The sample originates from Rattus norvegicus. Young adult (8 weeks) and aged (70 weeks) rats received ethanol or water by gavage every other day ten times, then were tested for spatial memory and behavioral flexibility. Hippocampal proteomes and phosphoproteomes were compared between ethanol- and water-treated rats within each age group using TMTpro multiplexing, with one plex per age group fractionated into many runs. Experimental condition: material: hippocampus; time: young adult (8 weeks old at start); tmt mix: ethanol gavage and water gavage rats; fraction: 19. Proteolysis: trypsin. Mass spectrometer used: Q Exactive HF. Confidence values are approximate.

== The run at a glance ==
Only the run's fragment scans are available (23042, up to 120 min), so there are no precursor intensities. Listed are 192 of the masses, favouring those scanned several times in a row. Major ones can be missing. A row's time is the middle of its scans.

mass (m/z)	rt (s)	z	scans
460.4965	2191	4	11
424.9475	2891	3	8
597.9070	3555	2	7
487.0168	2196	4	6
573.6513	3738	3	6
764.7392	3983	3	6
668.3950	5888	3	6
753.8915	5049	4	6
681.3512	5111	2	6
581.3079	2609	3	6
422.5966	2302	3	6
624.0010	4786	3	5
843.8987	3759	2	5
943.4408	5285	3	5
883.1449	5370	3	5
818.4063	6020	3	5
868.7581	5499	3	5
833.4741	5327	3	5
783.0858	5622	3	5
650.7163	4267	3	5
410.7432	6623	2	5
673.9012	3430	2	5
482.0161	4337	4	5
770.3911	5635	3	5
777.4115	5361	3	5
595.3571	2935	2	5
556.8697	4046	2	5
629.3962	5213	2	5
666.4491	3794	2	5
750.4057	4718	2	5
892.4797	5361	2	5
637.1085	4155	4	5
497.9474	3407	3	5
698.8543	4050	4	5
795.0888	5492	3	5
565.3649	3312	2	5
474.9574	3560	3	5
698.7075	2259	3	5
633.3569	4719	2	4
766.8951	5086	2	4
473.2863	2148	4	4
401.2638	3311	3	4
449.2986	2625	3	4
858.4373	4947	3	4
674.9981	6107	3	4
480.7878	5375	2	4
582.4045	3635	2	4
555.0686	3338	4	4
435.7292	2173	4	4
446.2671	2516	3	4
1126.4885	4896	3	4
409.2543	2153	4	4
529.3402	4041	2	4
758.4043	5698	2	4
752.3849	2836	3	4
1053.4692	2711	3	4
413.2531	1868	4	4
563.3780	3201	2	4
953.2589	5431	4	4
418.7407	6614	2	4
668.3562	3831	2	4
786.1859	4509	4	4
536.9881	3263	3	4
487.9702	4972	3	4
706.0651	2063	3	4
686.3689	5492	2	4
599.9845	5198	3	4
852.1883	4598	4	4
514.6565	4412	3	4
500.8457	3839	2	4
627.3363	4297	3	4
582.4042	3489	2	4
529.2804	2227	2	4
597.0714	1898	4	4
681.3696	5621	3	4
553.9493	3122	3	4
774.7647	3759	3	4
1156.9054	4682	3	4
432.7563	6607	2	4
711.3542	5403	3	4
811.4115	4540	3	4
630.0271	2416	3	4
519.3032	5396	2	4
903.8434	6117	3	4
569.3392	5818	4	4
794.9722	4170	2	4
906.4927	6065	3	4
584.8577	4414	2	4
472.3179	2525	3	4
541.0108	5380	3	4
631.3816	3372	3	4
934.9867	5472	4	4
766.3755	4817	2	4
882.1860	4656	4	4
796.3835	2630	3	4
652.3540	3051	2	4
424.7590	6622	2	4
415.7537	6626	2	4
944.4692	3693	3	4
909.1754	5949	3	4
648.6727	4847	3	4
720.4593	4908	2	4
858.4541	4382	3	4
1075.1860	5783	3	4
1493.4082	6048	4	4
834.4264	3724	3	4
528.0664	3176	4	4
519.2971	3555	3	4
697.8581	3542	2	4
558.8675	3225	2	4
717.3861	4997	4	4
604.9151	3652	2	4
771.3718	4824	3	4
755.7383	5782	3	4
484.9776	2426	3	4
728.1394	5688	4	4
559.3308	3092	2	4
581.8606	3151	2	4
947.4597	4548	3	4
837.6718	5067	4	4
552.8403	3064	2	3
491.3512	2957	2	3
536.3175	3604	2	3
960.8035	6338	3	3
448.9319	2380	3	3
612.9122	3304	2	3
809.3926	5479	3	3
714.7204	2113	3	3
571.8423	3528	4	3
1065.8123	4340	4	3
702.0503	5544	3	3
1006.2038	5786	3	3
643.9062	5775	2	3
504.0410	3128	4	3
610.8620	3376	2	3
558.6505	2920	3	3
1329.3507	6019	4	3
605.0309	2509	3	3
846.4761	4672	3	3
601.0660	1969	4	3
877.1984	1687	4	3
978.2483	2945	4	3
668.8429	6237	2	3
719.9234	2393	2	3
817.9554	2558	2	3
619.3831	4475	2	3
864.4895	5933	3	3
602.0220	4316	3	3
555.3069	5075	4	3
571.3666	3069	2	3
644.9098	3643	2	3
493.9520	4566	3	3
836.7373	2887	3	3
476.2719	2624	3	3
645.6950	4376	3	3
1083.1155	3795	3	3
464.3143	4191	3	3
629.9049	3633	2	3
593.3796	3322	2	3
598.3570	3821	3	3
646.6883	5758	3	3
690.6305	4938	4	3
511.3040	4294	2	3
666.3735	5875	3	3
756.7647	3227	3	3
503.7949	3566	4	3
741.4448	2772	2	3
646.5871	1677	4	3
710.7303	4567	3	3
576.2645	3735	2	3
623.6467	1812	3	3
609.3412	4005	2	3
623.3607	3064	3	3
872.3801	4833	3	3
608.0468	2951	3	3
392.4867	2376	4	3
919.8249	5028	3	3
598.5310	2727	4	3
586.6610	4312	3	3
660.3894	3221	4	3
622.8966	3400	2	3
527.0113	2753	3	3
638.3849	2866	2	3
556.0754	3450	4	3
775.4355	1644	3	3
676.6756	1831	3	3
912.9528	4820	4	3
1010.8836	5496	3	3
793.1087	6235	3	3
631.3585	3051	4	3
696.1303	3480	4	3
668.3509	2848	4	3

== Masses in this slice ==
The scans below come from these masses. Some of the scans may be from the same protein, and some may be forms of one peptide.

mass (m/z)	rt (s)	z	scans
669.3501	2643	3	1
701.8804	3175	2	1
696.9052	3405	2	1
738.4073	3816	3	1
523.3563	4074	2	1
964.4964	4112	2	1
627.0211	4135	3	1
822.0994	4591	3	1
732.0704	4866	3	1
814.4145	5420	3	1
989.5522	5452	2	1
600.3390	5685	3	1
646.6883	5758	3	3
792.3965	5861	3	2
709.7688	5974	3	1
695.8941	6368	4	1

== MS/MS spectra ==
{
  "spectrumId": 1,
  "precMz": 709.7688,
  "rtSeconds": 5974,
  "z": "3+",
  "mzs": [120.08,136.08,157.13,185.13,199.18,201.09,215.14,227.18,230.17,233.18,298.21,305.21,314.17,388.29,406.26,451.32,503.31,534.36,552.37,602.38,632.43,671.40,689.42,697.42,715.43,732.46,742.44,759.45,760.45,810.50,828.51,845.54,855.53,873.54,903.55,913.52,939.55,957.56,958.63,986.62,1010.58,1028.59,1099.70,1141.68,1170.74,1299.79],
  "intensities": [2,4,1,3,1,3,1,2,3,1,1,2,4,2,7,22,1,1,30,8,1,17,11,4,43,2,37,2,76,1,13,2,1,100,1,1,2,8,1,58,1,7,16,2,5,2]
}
Plausible peptides: {"[TMTpro]-TPVSALLLAEIYTK[TMTpro]": "near certain, 99%"}
Fragment ions:
136.08 Imm-Y
157.13 AL-CO internal
185.13 AL internal
199.18 LL-CO internal
201.09 AE internal
227.18 LL internal
298.21 ALL internal
305.21 tag ion
314.17 LAE internal
406.26 b1
451.32 y1
503.31 b2
534.36 y2-H2O
552.37 y2
602.38 b3
671.40 b4-H2O
689.42 b4
697.42 y3-H2O
715.43 y3
732.46 a5
742.44 b5-H2O
760.45 b5
810.50 y4-H2O
828.51 y4
845.54 a6
855.53 b6-H2O
873.54 b6
939.55 y5-H2O
957.56 y5
958.63 a7
986.62 b7
1010.58 y6-H2O
1028.59 y6
1099.70 b8
1141.68 y7
1170.74 b9
1299.79 b10

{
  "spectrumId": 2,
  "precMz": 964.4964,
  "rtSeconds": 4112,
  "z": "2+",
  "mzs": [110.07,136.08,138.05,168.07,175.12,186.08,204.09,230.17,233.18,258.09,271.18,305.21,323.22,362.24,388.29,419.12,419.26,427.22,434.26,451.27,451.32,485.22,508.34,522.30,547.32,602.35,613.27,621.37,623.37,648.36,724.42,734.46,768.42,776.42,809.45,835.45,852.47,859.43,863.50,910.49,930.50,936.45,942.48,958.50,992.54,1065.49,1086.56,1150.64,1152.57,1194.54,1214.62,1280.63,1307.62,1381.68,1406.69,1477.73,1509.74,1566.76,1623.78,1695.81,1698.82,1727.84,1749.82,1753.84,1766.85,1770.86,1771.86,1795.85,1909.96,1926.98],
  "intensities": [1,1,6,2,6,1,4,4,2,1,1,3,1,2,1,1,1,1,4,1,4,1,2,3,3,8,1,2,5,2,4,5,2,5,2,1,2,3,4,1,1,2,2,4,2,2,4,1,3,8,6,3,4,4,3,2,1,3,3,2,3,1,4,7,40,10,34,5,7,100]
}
Plausible peptides: {"[TMTpro]-GGQTQC[Carbamidomethyl]EELVAYLR": "near certain, 99%"}
Fragment ions:
136.08 Imm-Y
175.12 y1
271.18 y2-NH3
305.21 tag ion
362.24 b1
419.12 C[Carbamidomethyl]EE internal
419.26 b2
451.27 y3
522.30 y4
547.32 b3
621.37 y5
648.36 b4
734.46 y6
776.42 b5
863.50 y7
936.45 b6
992.54 y8
1065.49 b7
1152.57 y9
1194.54 b8
1280.63 y10
1307.62 b9
1381.68 y11
1406.69 b10
1477.73 b11
1509.74 y12
1566.76 y13

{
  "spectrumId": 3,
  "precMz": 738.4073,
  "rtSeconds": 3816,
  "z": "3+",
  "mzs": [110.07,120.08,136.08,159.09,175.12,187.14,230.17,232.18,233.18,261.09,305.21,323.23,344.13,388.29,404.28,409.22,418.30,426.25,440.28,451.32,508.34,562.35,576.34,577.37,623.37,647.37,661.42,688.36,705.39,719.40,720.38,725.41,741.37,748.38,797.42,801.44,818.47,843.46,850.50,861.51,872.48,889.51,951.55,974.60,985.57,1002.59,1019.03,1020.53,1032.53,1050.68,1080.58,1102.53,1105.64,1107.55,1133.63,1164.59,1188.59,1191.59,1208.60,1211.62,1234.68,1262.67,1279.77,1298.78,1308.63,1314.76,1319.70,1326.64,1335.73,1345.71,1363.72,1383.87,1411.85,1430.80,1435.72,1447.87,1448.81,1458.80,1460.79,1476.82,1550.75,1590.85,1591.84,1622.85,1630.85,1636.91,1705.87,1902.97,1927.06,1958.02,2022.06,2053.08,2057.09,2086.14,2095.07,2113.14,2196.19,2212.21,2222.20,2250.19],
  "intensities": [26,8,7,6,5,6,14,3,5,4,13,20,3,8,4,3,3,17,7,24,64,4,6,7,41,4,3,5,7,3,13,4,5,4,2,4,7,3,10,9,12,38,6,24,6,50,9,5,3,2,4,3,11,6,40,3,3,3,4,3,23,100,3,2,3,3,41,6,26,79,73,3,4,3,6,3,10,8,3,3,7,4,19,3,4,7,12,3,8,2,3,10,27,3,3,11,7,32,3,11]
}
Plausible peptides: {"[TMTpro]-RDEIAIMETINN[Deamidated]GK[TMTpro]": "near certain, 99%"}
Fragment ions:
261.09 ME internal
305.21 tag ion
451.32 y1
508.34 y2
576.34 b2
623.37 y3
688.36 b3-NH3
705.39 b3
719.40 y4-H2O
720.38 y4-NH3
801.44 b4-NH3
818.47 b4
850.50 y5
861.51 a5
872.48 b5-NH3
889.51 b5
951.55 y6
974.60 a6
985.57 b6-NH3
1002.59 b6
1080.58 y7
1105.64 a7
1133.63 b7
1211.62 y8
1234.68 a8
1262.67 b8
1335.73 a9
1345.71 b9-H2O
1363.72 b9
1458.80 b10-H2O
1590.85 b11
1705.87 b12

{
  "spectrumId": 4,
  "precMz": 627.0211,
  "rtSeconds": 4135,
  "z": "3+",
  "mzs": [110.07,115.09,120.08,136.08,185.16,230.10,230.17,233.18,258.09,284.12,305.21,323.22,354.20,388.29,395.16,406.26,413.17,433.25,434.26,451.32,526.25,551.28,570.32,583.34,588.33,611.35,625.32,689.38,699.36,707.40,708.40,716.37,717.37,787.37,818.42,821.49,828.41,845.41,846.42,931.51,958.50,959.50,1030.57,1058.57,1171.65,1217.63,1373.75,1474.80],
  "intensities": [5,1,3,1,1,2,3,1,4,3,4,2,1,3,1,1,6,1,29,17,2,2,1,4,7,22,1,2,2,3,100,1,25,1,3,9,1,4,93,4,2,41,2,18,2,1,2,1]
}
Plausible peptides: {"[TMTpro]-EPGEELVIPC[Carbamidomethyl]K[TMTpro]": "near certain, 99%"}
Fragment ions:
230.10 PC[Carbamidomethyl]-CO internal
258.09 PC[Carbamidomethyl] internal
284.12 PGE internal
305.21 tag ion
406.26 a1
413.17 PGEE internal
434.26 b1
451.32 y1
526.25 PGEEL internal
570.32 b3-H2O
588.33 b3
611.35 y2
625.32 PGEELV internal
689.38 a4
699.36 b4-H2O
708.40 y3
717.37 b4
818.42 a5
821.49 y4
828.41 b5-H2O
846.42 b5
931.51 a6
959.50 b6
1030.57 a7
1058.57 b7
1171.65 b8

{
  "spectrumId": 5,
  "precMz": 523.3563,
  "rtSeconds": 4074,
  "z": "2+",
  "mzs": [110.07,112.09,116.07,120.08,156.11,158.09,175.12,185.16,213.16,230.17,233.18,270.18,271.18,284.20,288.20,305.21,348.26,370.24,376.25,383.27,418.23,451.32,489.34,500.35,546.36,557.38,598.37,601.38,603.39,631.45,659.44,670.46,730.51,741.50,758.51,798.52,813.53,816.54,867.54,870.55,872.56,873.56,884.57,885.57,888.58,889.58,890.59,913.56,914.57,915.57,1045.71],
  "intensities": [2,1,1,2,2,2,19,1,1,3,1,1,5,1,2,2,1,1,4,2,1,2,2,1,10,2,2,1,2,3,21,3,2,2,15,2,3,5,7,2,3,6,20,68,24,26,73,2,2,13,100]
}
Plausible peptides: {"[TMTpro]-ALGLVIR": "very likely, 90%", "[TMTpro]-ALGLVLR": "long shot, 5%"}
The sequence fits with Ile and with Leu.
Fragment ions for the first candidate:
112.09 Imm-R-NH3
158.09 y1-NH3
175.12 y1
271.18 y2-NH3
288.20 y2
305.21 tag ion
348.26 a1
370.24 y3-NH3
376.25 b1
489.34 b2
500.35 y4
546.36 b3
557.38 y5
631.45 a4
659.44 b4
670.46 y6
730.51 a5
758.51 b5
1045.71 precursor

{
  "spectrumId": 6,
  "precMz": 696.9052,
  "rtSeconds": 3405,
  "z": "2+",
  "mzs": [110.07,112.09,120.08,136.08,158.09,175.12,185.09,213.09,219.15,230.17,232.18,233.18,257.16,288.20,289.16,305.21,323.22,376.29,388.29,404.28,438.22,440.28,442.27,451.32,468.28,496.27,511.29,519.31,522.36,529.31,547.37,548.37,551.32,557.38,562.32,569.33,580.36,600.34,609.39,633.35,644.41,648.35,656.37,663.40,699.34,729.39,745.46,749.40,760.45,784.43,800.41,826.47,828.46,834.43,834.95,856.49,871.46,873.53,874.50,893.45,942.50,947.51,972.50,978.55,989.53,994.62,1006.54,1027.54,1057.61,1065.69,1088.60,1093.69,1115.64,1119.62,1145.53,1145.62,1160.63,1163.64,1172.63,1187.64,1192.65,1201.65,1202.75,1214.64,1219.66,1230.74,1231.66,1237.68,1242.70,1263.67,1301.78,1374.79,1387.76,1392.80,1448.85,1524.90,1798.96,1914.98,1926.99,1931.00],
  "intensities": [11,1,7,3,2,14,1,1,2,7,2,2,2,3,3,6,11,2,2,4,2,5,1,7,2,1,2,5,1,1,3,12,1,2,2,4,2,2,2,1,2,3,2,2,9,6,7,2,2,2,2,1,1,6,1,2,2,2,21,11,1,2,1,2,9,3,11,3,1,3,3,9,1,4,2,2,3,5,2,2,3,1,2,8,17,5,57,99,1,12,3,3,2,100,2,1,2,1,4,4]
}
Plausible peptides: {"[TMTpro]-VDETSGLIVR": "near certain, 99%"}
Fragment ions:
112.09 Imm-R-NH3
158.09 y1-NH3
175.12 y1
257.16 y2-NH3
305.21 tag ion
376.29 a1
404.28 b1
519.31 b2
557.38 y5
644.41 y6
648.35 b3
745.46 y7
749.40 b4
856.49 y8-H2O
874.50 y8
893.45 b6
972.50 y9-NH3
978.55 a7
989.53 y9
1006.54 b7
1119.62 b8
1392.80 precursor

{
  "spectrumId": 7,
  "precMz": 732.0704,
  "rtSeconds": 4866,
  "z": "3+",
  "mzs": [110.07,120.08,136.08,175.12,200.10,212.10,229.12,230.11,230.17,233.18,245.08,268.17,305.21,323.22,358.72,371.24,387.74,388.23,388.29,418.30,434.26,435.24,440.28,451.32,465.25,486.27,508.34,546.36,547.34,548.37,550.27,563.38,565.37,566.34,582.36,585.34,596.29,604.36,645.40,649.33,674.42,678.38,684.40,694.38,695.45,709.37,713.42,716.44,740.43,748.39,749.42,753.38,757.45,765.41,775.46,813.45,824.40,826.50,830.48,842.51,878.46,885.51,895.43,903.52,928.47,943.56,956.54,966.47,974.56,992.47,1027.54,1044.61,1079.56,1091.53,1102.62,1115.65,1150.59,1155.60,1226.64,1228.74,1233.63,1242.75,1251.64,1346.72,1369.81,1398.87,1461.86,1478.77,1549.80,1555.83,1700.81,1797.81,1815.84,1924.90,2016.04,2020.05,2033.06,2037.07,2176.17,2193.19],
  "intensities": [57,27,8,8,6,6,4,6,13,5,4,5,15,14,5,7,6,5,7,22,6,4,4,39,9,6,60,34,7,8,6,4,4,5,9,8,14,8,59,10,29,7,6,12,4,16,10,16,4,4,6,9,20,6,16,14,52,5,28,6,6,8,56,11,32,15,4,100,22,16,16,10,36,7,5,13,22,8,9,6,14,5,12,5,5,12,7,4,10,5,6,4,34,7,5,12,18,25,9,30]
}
Plausible peptides: {"[TMTpro]-C[Carbamidomethyl]MLDAALATLNAHGK[TMTpro]": "near certain, 99%"}
Fragment ions:
110.07 Imm-H
229.12 LD internal
305.21 tag ion
358.72 y4++
451.32 y1
465.25 b1
508.34 y2
596.29 b2
645.40 y3
709.37 b3
716.44 y4
813.45 y5-NH3
824.40 b4
830.48 y5
895.43 b5
943.56 y6
966.47 b6
1044.61 y7
1079.56 b7
1115.65 y8
1150.59 b8
1228.74 y9
1233.63 b9-H2O
1251.64 b9
1346.72 b10-H2O
1478.77 b11
1549.80 b12

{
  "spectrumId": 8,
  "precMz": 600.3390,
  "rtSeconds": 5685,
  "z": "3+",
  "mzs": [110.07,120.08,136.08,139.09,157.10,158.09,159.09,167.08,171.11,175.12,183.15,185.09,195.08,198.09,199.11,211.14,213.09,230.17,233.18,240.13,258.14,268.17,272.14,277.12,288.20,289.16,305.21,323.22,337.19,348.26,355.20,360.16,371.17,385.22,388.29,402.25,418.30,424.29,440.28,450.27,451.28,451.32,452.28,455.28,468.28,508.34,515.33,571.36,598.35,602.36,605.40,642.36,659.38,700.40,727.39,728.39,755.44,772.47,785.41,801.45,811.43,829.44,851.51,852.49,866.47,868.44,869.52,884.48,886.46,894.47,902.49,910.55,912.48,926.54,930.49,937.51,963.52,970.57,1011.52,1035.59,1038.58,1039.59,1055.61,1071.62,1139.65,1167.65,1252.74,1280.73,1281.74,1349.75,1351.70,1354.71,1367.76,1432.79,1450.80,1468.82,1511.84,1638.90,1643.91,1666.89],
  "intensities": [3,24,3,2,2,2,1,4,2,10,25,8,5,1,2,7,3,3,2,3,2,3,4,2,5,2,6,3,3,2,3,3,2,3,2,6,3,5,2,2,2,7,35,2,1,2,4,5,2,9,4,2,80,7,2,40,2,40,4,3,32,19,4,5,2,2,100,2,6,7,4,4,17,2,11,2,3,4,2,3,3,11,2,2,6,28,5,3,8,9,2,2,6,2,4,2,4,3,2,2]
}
Plausible peptides: {"[TMTpro]-FFETTPLGSILNR": "near certain, 99%"}
Fragment ions:
120.08 Imm-F
158.09 y1-NH3
171.11 LG internal
175.12 y1
183.15 PL-CO internal
199.11 TP internal
211.14 PL internal
240.13 LGS-H2O internal
258.14 LGS internal
268.17 PLG internal
272.14 y2-NH3
277.12 FE internal
289.16 y2
305.21 tag ion
355.20 PLGS internal
385.22 y3-NH3
402.25 y3
424.29 a1
452.28 b1
468.28 PLGSI internal
515.33 y4
571.36 a2
602.36 y5
642.36 y6-NH3
659.38 y6
700.40 a3
728.39 b3
755.44 y7-NH3
772.47 y7
801.45 a4
811.43 b4-H2O
829.44 b4
851.51 y8-H2O
852.49 y8-NH3
869.52 y8
902.49 a5
912.48 b5-H2O
930.49 b5
970.57 y9
1071.62 y10

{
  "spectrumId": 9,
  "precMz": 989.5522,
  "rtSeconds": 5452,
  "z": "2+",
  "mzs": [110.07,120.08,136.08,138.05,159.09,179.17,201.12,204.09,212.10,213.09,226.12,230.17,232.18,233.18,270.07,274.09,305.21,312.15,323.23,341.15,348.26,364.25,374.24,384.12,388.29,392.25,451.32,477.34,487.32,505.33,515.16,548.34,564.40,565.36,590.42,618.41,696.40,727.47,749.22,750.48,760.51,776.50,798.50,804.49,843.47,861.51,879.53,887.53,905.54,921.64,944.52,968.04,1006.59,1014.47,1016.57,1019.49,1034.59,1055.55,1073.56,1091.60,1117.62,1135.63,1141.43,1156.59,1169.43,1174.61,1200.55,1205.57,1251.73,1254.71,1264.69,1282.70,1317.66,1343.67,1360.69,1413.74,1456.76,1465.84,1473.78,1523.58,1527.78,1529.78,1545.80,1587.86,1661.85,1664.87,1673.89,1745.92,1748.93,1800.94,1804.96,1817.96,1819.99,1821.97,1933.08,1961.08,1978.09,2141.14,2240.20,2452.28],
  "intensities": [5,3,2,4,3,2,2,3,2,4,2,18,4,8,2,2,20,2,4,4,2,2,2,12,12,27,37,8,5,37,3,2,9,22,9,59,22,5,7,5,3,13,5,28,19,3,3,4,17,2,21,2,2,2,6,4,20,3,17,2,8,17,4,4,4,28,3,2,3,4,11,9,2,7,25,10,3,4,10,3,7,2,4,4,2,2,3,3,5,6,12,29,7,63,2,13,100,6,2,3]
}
Plausible peptides: {"[TMTpro]-SLLWTETFMNK[TMTpro]": "near certain, 99%"}
Fragment ions:
120.08 Imm-F
159.09 Imm-W
305.21 tag ion
364.25 a1
392.25 b1
451.32 y1
477.34 a2
487.32 b2-H2O
505.33 b2
548.34 y2-NH3
565.36 y2
590.42 a3
618.41 b3
696.40 y3
776.50 a4
804.49 b4
843.47 y4
887.53 b5-H2O
905.54 b5
944.52 y5
1006.59 a6
1016.57 b6-H2O
1034.59 b6
1055.55 y6-H2O
1073.56 y6
1117.62 b7-H2O
1135.63 b7
1156.59 y7-H2O
1174.61 y7
1254.71 a8
1264.69 b8-H2O
1282.70 b8
1343.67 y8-NH3
1360.69 y8
1413.74 b9
1456.76 y9-NH3
1473.78 y9
1527.78 b10
1978.09 precursor

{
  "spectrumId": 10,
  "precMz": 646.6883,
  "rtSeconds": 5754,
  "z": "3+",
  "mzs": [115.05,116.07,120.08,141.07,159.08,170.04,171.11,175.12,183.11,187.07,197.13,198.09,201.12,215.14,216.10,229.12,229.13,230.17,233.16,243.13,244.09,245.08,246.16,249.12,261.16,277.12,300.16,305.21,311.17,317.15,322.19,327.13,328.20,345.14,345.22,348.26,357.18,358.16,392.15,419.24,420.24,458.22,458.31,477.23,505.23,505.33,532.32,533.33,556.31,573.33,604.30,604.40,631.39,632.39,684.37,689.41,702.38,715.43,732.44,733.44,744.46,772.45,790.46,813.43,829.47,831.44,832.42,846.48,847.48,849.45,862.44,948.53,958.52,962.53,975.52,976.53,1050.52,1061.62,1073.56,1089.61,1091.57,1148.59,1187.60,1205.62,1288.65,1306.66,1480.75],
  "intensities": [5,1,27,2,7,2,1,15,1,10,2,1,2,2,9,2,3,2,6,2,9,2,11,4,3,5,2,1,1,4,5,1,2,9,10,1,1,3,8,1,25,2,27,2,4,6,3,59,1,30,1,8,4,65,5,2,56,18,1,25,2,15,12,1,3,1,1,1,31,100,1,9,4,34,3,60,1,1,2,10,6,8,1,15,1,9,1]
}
Plausible peptides: {"[TMTpro]-DLVTGGELFEDIVAR": "near certain, 99%"}
Fragment ions:
115.05 GG internal
120.08 Imm-F
141.07 TG-H2O internal
159.08 TG internal
171.11 VA internal
175.12 y1
183.11 VT-H2O internal
187.07 GE internal
198.09 TGG-H2O internal
201.12 VT internal
215.14 EL-CO internal
216.10 TGG internal
229.12 DI internal
229.13 y2-NH3
233.16 LF-CO internal
243.13 EL internal
244.09 GGE internal
245.08 ED internal
246.16 y2
249.12 FE-CO internal
261.16 LF internal
277.12 FE internal
300.16 GEL internal
305.21 tag ion
328.20 y3-NH3
345.14 TGGE internal
345.22 y3
357.18 GGEL internal
358.16 EDI internal
392.15 FED internal
420.24 b1
458.31 y4
505.23 LFED internal
505.33 a2
533.33 b2
556.31 y5-NH3
573.33 y5
604.40 a3
632.39 b3
684.37 y6-H2O
702.38 y6
715.43 b4-H2O
733.44 b4
772.45 b5-H2O
790.46 b5
829.47 b6-H2O
831.44 y7-H2O
832.42 y7-NH3
847.48 b6
849.45 y7
948.53 a7
958.52 b7-H2O
962.53 y8
976.53 b7
1061.62 a8
1073.56 y9-H2O
1089.61 b8
1091.57 y9
1148.59 y10
1187.60 y11-H2O
1205.62 y11
1288.65 y12-H2O
1306.66 y12
1480.75 b11

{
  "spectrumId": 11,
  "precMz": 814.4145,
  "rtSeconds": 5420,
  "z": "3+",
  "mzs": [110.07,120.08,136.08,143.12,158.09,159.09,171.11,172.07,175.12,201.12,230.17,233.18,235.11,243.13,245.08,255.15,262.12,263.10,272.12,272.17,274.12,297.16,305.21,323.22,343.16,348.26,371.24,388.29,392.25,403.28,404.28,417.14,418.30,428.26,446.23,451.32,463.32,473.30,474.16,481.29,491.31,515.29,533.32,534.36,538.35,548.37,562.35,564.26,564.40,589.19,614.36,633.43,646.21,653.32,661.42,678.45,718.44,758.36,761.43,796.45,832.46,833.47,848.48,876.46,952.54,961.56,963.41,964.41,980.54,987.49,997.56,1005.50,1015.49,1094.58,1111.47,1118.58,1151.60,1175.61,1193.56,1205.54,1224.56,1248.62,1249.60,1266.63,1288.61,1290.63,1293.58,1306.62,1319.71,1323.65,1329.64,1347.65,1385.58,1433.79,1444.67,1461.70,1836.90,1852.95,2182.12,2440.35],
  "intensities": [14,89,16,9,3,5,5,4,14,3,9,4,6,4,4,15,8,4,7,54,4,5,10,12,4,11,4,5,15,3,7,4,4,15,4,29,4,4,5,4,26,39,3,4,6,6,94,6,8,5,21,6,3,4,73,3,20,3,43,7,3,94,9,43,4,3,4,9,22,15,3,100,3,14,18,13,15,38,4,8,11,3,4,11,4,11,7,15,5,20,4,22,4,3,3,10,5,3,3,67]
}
Plausible peptides: {"[TMTpro]-SVAVGDFNGDGIEDFVSGVPR": "near certain, 99%"}
Fragment ions:
120.08 Imm-F
143.12 VA-CO internal
158.09 y1-NH3
171.11 VA internal
172.07 NG internal
175.12 y1
235.11 DF-CO internal
243.13 IE internal
245.08 ED internal
255.15 y2-NH3
262.12 FN internal
263.10 DF internal
272.12 VGD internal
272.17 y2
305.21 tag ion
343.16 AVGD internal
371.24 y3
392.25 b1
428.26 y4
463.32 a2
473.30 b2-H2O
491.31 b2
515.29 y5
534.36 a3
562.35 b3
614.36 y6
633.43 a4
661.42 b4
718.44 b5
761.43 y7
833.47 b6
876.46 y8
952.54 a7
980.54 b7
987.49 y9-H2O
1005.50 y9
1094.58 b8
1118.58 y10
1151.60 b9
1175.61 y11
1248.62 b10-H2O
1249.60 b10-NH3
1266.63 b10
1290.63 y12
1306.62 b11-NH3
1323.65 b11
1329.64 y13-H2O
1347.65 y13
1444.67 y14-NH3
1461.70 y14

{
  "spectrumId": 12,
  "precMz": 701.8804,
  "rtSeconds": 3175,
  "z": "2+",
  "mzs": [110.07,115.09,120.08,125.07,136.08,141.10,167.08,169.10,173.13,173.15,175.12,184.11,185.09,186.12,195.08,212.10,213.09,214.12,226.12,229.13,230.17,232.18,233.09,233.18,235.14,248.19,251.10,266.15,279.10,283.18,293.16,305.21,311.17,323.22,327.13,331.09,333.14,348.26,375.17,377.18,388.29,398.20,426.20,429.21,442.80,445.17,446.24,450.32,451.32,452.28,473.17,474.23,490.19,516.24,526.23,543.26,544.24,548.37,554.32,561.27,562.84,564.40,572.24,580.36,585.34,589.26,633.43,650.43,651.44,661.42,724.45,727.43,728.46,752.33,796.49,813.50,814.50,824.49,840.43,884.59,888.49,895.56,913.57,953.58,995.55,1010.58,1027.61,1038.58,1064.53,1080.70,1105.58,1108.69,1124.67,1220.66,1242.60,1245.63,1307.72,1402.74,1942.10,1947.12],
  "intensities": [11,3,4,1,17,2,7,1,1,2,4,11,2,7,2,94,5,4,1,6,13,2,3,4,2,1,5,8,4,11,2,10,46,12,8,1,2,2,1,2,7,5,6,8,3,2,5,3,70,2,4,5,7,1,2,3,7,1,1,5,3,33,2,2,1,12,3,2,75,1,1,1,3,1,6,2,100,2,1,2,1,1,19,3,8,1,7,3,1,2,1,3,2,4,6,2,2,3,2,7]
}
Plausible peptides: {"YDPNVYSIK[TMTpro]": "near certain, 99%"}
Fragment ions:
136.08 Imm-Y
184.11 PN-CO internal
185.09 DP-CO internal
186.12 NV-CO internal
212.10 PN internal
213.09 DP internal
214.12 NV internal
251.10 a2
279.10 b2
305.21 tag ion
311.17 PNV internal
327.13 DPN internal
377.18 NVY internal
426.20 DPNV internal
451.32 y1
473.17 b4-NH3
474.23 PNVY internal
490.19 b4
554.32 y7-NH3++
561.27 a5
562.84 y7++
564.40 y2
572.24 b5-NH3
589.26 b5
633.43 y3-H2O
651.44 y3
752.33 b6
796.49 y4-H2O
814.50 y4
895.56 y5-H2O
913.57 y5
1010.58 y6-NH3
1027.61 y6
1124.67 y7

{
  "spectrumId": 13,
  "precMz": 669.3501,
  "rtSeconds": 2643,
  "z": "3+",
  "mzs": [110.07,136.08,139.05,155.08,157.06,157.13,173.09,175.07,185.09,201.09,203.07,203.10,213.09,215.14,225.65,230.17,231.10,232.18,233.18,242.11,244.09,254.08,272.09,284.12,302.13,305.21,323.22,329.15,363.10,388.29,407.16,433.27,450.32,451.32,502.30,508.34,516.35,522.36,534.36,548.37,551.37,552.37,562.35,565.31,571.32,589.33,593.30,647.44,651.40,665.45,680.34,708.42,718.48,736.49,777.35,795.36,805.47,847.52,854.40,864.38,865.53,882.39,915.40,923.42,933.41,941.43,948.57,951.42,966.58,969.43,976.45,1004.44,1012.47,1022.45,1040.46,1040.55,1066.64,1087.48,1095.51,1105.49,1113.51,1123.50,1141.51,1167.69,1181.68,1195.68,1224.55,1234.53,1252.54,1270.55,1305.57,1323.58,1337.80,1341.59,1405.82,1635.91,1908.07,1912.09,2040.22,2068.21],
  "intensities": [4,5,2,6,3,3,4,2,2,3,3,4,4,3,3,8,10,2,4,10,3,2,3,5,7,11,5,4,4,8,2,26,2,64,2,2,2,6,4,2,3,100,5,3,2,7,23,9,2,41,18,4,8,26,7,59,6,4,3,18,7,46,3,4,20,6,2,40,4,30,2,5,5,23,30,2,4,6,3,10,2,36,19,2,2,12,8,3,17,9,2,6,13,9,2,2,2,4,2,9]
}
Plausible peptides: {"[TMTpro]-QC[Carbamidomethyl]SDSSATEALTK[TMTpro]": "near certain, 99%"}
Fragment ions:
155.08 AT-H2O internal
157.06 SS-H2O internal
173.09 AT internal
175.07 SS internal
201.09 EA internal
203.07 SD internal
203.10 TE-CO internal
213.09 TE-H2O internal
215.14 LT internal
231.10 TE internal
284.12 ATE-H2O internal
302.13 ATE internal
305.21 tag ion
363.10 C[Carbamidomethyl]SD internal
433.27 b1
451.32 y1
534.36 y2-H2O
552.37 y2
565.31 a2
593.30 b2
647.44 y3-H2O
665.45 y3
680.34 b3
718.48 y4-H2O
736.49 y4
777.35 b4-H2O
795.36 b4
847.52 y5-H2O
854.40 a5
864.38 b5-H2O
865.53 y5
882.39 b5
941.43 a6
948.57 y6-H2O
951.42 b6-H2O
966.58 y6
969.43 b6
1012.47 a7
1022.45 b7-H2O
1040.46 b7
1113.51 a8
1123.50 b8-H2O
1141.51 b8
1252.54 b9-H2O
1270.55 b9
1323.58 b10-H2O
1341.59 b10

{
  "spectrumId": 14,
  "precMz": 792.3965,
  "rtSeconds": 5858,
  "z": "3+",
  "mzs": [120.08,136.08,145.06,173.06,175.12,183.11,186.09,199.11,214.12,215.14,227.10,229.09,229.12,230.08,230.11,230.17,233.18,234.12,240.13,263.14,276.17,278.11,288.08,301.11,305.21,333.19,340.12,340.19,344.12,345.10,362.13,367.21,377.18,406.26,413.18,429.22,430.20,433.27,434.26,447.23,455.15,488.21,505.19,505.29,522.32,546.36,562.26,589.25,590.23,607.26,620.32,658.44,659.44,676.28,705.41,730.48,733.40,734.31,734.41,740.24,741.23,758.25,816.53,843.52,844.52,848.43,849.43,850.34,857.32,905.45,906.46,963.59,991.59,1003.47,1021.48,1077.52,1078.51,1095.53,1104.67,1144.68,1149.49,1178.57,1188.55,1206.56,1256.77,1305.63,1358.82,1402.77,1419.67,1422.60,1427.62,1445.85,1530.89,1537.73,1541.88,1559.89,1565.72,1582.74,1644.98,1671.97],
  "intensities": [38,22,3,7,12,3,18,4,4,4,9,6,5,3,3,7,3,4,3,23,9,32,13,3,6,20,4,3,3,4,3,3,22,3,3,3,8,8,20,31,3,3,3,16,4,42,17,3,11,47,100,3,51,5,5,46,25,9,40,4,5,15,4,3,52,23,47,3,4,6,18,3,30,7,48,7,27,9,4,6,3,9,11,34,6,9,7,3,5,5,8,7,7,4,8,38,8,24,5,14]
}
Plausible peptides: {"[TMTpro]-GALLANFLTQGQVC[Trioxidation]C[Carbamidomethyl]NGTR": "very likely, 90%"}
Fragment ions:
120.08 Imm-F
175.12 y1
276.17 y2
305.21 tag ion
333.19 y3
429.22 y4-H2O
430.20 y4-NH3
433.27 b2
447.23 y4
546.36 b3
589.25 y5-H2O
590.23 y5-NH3
607.26 y5
659.44 b4
730.48 b5
740.24 y6-H2O
741.23 y6-NH3
758.25 y6
816.53 a6
844.52 b6
857.32 y7
963.59 a7
991.59 b7
1104.67 b8

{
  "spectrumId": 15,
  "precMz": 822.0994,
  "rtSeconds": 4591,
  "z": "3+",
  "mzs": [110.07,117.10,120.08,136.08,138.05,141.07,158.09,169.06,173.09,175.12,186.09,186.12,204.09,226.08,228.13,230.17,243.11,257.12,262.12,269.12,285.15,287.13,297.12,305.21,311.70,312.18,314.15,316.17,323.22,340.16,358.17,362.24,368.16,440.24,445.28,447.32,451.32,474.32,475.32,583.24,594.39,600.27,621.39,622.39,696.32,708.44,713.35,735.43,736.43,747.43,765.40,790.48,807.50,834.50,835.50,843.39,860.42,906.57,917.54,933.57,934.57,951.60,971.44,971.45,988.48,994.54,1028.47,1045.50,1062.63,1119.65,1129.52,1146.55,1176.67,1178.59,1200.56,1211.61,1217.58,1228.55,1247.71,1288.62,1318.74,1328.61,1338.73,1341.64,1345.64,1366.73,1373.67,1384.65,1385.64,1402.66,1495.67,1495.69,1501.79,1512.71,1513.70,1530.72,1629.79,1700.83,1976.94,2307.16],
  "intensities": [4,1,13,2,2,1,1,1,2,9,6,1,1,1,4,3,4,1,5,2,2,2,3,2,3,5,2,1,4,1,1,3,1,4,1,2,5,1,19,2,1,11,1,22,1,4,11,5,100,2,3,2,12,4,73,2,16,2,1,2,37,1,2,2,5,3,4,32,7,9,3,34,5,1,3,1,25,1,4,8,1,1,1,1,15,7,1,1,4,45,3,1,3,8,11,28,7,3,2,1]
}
Plausible peptides: {"[TMTpro]-GLFNVVQGGAATGQFLC[Carbamidomethyl]QHR": "near certain, 99%"}
Fragment ions:
110.07 Imm-H
120.08 Imm-F
158.09 y1-NH3
173.09 AT internal
175.12 y1
186.09 QG internal
228.13 VQ internal
243.11 QGG internal
257.12 GGAA internal
262.12 FN internal
269.12 TGQ-H2O internal
285.15 VQG internal
287.13 TGQ internal
305.21 tag ion
312.18 y2
314.15 QGGA internal
358.17 ATGQ internal
362.24 b1
440.24 y3
447.32 a2
475.32 b2
583.24 y4-NH3
594.39 a3
600.27 y4
622.39 b3
696.32 y5-NH3
708.44 a4
713.35 y5
736.43 b4
807.50 a5
835.50 b5
843.39 y6-NH3
860.42 y6
906.57 a6
917.54 b6-NH3
934.57 b6
971.45 y7-NH3
988.48 y7
1028.47 y8-NH3
1045.50 y8
1062.63 b7
1119.65 b8
1129.52 y9-NH3
1146.55 y9
1176.67 b9
1200.56 y10-NH3
1217.58 y10
1247.71 b10
1288.62 y11
1318.74 b11
1328.61 y12-NH3
1345.64 y12
1384.65 y13-H2O
1385.64 y13-NH3
1402.66 y13
1512.71 y14-H2O
1513.70 y14-NH3
1530.72 y14
1629.79 y15

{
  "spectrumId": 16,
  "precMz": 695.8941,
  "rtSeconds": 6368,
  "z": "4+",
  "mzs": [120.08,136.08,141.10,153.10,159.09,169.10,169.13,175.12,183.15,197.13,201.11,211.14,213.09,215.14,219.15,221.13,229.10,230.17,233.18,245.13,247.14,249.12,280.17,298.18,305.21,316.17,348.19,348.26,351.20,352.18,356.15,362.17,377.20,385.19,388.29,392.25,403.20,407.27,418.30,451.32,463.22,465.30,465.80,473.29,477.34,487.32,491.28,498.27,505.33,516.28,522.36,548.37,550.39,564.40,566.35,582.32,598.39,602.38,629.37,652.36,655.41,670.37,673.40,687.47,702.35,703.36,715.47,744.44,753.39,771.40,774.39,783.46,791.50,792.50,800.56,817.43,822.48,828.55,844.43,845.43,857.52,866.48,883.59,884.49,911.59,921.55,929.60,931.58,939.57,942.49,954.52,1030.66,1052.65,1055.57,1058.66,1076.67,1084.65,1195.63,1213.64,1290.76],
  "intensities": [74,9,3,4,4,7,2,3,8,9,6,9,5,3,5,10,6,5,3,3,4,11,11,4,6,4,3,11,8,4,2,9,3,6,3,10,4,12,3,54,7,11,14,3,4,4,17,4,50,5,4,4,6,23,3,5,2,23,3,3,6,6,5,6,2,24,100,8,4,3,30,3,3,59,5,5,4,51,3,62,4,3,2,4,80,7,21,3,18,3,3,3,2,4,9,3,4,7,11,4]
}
Plausible peptides: {"[TMTpro]-GEPDAAPLSAPAFSLIFPMLK[TMTpro]": "near certain, 99%"}
Fragment ions:
120.08 Imm-F
280.17 PLS-H2O internal
298.18 PLS internal
305.21 tag ion
316.17 PAF internal
348.19 FSL internal
403.20 PAFS internal
451.32 y1
491.28 b2
516.28 PAFSL internal
564.40 y2
629.37 PAFSLI internal
703.36 b4
774.39 b5
792.50 y4
817.43 a6
845.43 b6
939.57 y5
942.49 b7
1052.65 y6
1055.57 b8
1195.63 b10-H2O
1213.64 b10

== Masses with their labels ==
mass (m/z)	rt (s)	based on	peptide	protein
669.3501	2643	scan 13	[TMTpro]-QC[Carbamidomethyl]SDSSATEALTK[TMTpro]	Gcn1
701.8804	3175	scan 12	YDPNVYSIK[TMTpro]	Itgav
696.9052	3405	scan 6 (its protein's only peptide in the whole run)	[TMTpro]-VDETSGLIVR	Unc5c (rests on one peptide)
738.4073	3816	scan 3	[TMTpro]-RDEIAIMETINN[Deamidated]GK[TMTpro]	Aldh9a1
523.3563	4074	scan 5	[TMTpro]-ALGLVIR	Gcn1
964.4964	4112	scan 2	[TMTpro]-GGQTQC[Carbamidomethyl]EELVAYLR	Itgav
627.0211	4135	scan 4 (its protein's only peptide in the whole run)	[TMTpro]-EPGEELVIPC[Carbamidomethyl]K[TMTpro]	Il1rap (rests on one peptide)
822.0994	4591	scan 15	[TMTpro]-GLFNVVQGGAATGQFLC[Carbamidomethyl]QHR	Aldh9a1
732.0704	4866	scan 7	[TMTpro]-C[Carbamidomethyl]MLDAALATLNAHGK[TMTpro]	Gcn1
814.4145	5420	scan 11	[TMTpro]-SVAVGDFNGDGIEDFVSGVPR	Itgav
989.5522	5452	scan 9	[TMTpro]-SLLWTETFMNK[TMTpro]	Itgav
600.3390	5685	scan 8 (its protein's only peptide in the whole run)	[TMTpro]-FFETTPLGSILNR	Abcc8 (rests on one peptide)
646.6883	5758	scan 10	[TMTpro]-DLVTGGELFEDIVAR	Camk2b (or a close relative)
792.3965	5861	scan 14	[TMTpro]-GALLANFLTQGQVC[Trioxidation]C[Carbamidomethyl]NGTR	Aldh9a1
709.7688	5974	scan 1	[TMTpro]-TPVSALLLAEIYTK[TMTpro]	Aldh9a1
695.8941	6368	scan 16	[TMTpro]-GEPDAAPLSAPAFSLIFPMLK[TMTpro]	Gcn1

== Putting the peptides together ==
- Scans 1, 3, 14 and 15: 4 peptides of 4-trimethylaminobutyraldehyde dehydrogenase (Aldh9a1, Q9JLJ3). These scans cover residues 88-101, 185-198, 204-223 and 275-293 of its 494 residues.
- Scans 2, 9, 11 and 12: 4 peptides of Integrin subunit alpha V (Itgav, F1LZX9). These scans cover residues 225-233, 255-275, 560-573 and 926-936 of its 1043 residues.
- Scans 5, 7, 13 and 16: 4 peptides of Stalled ribosome sensor GCN1 (Gcn1, F1LRI5). These scans cover residues 328-340, 966-986, 1275-1289 and 2286-2292 of its 2671 residues.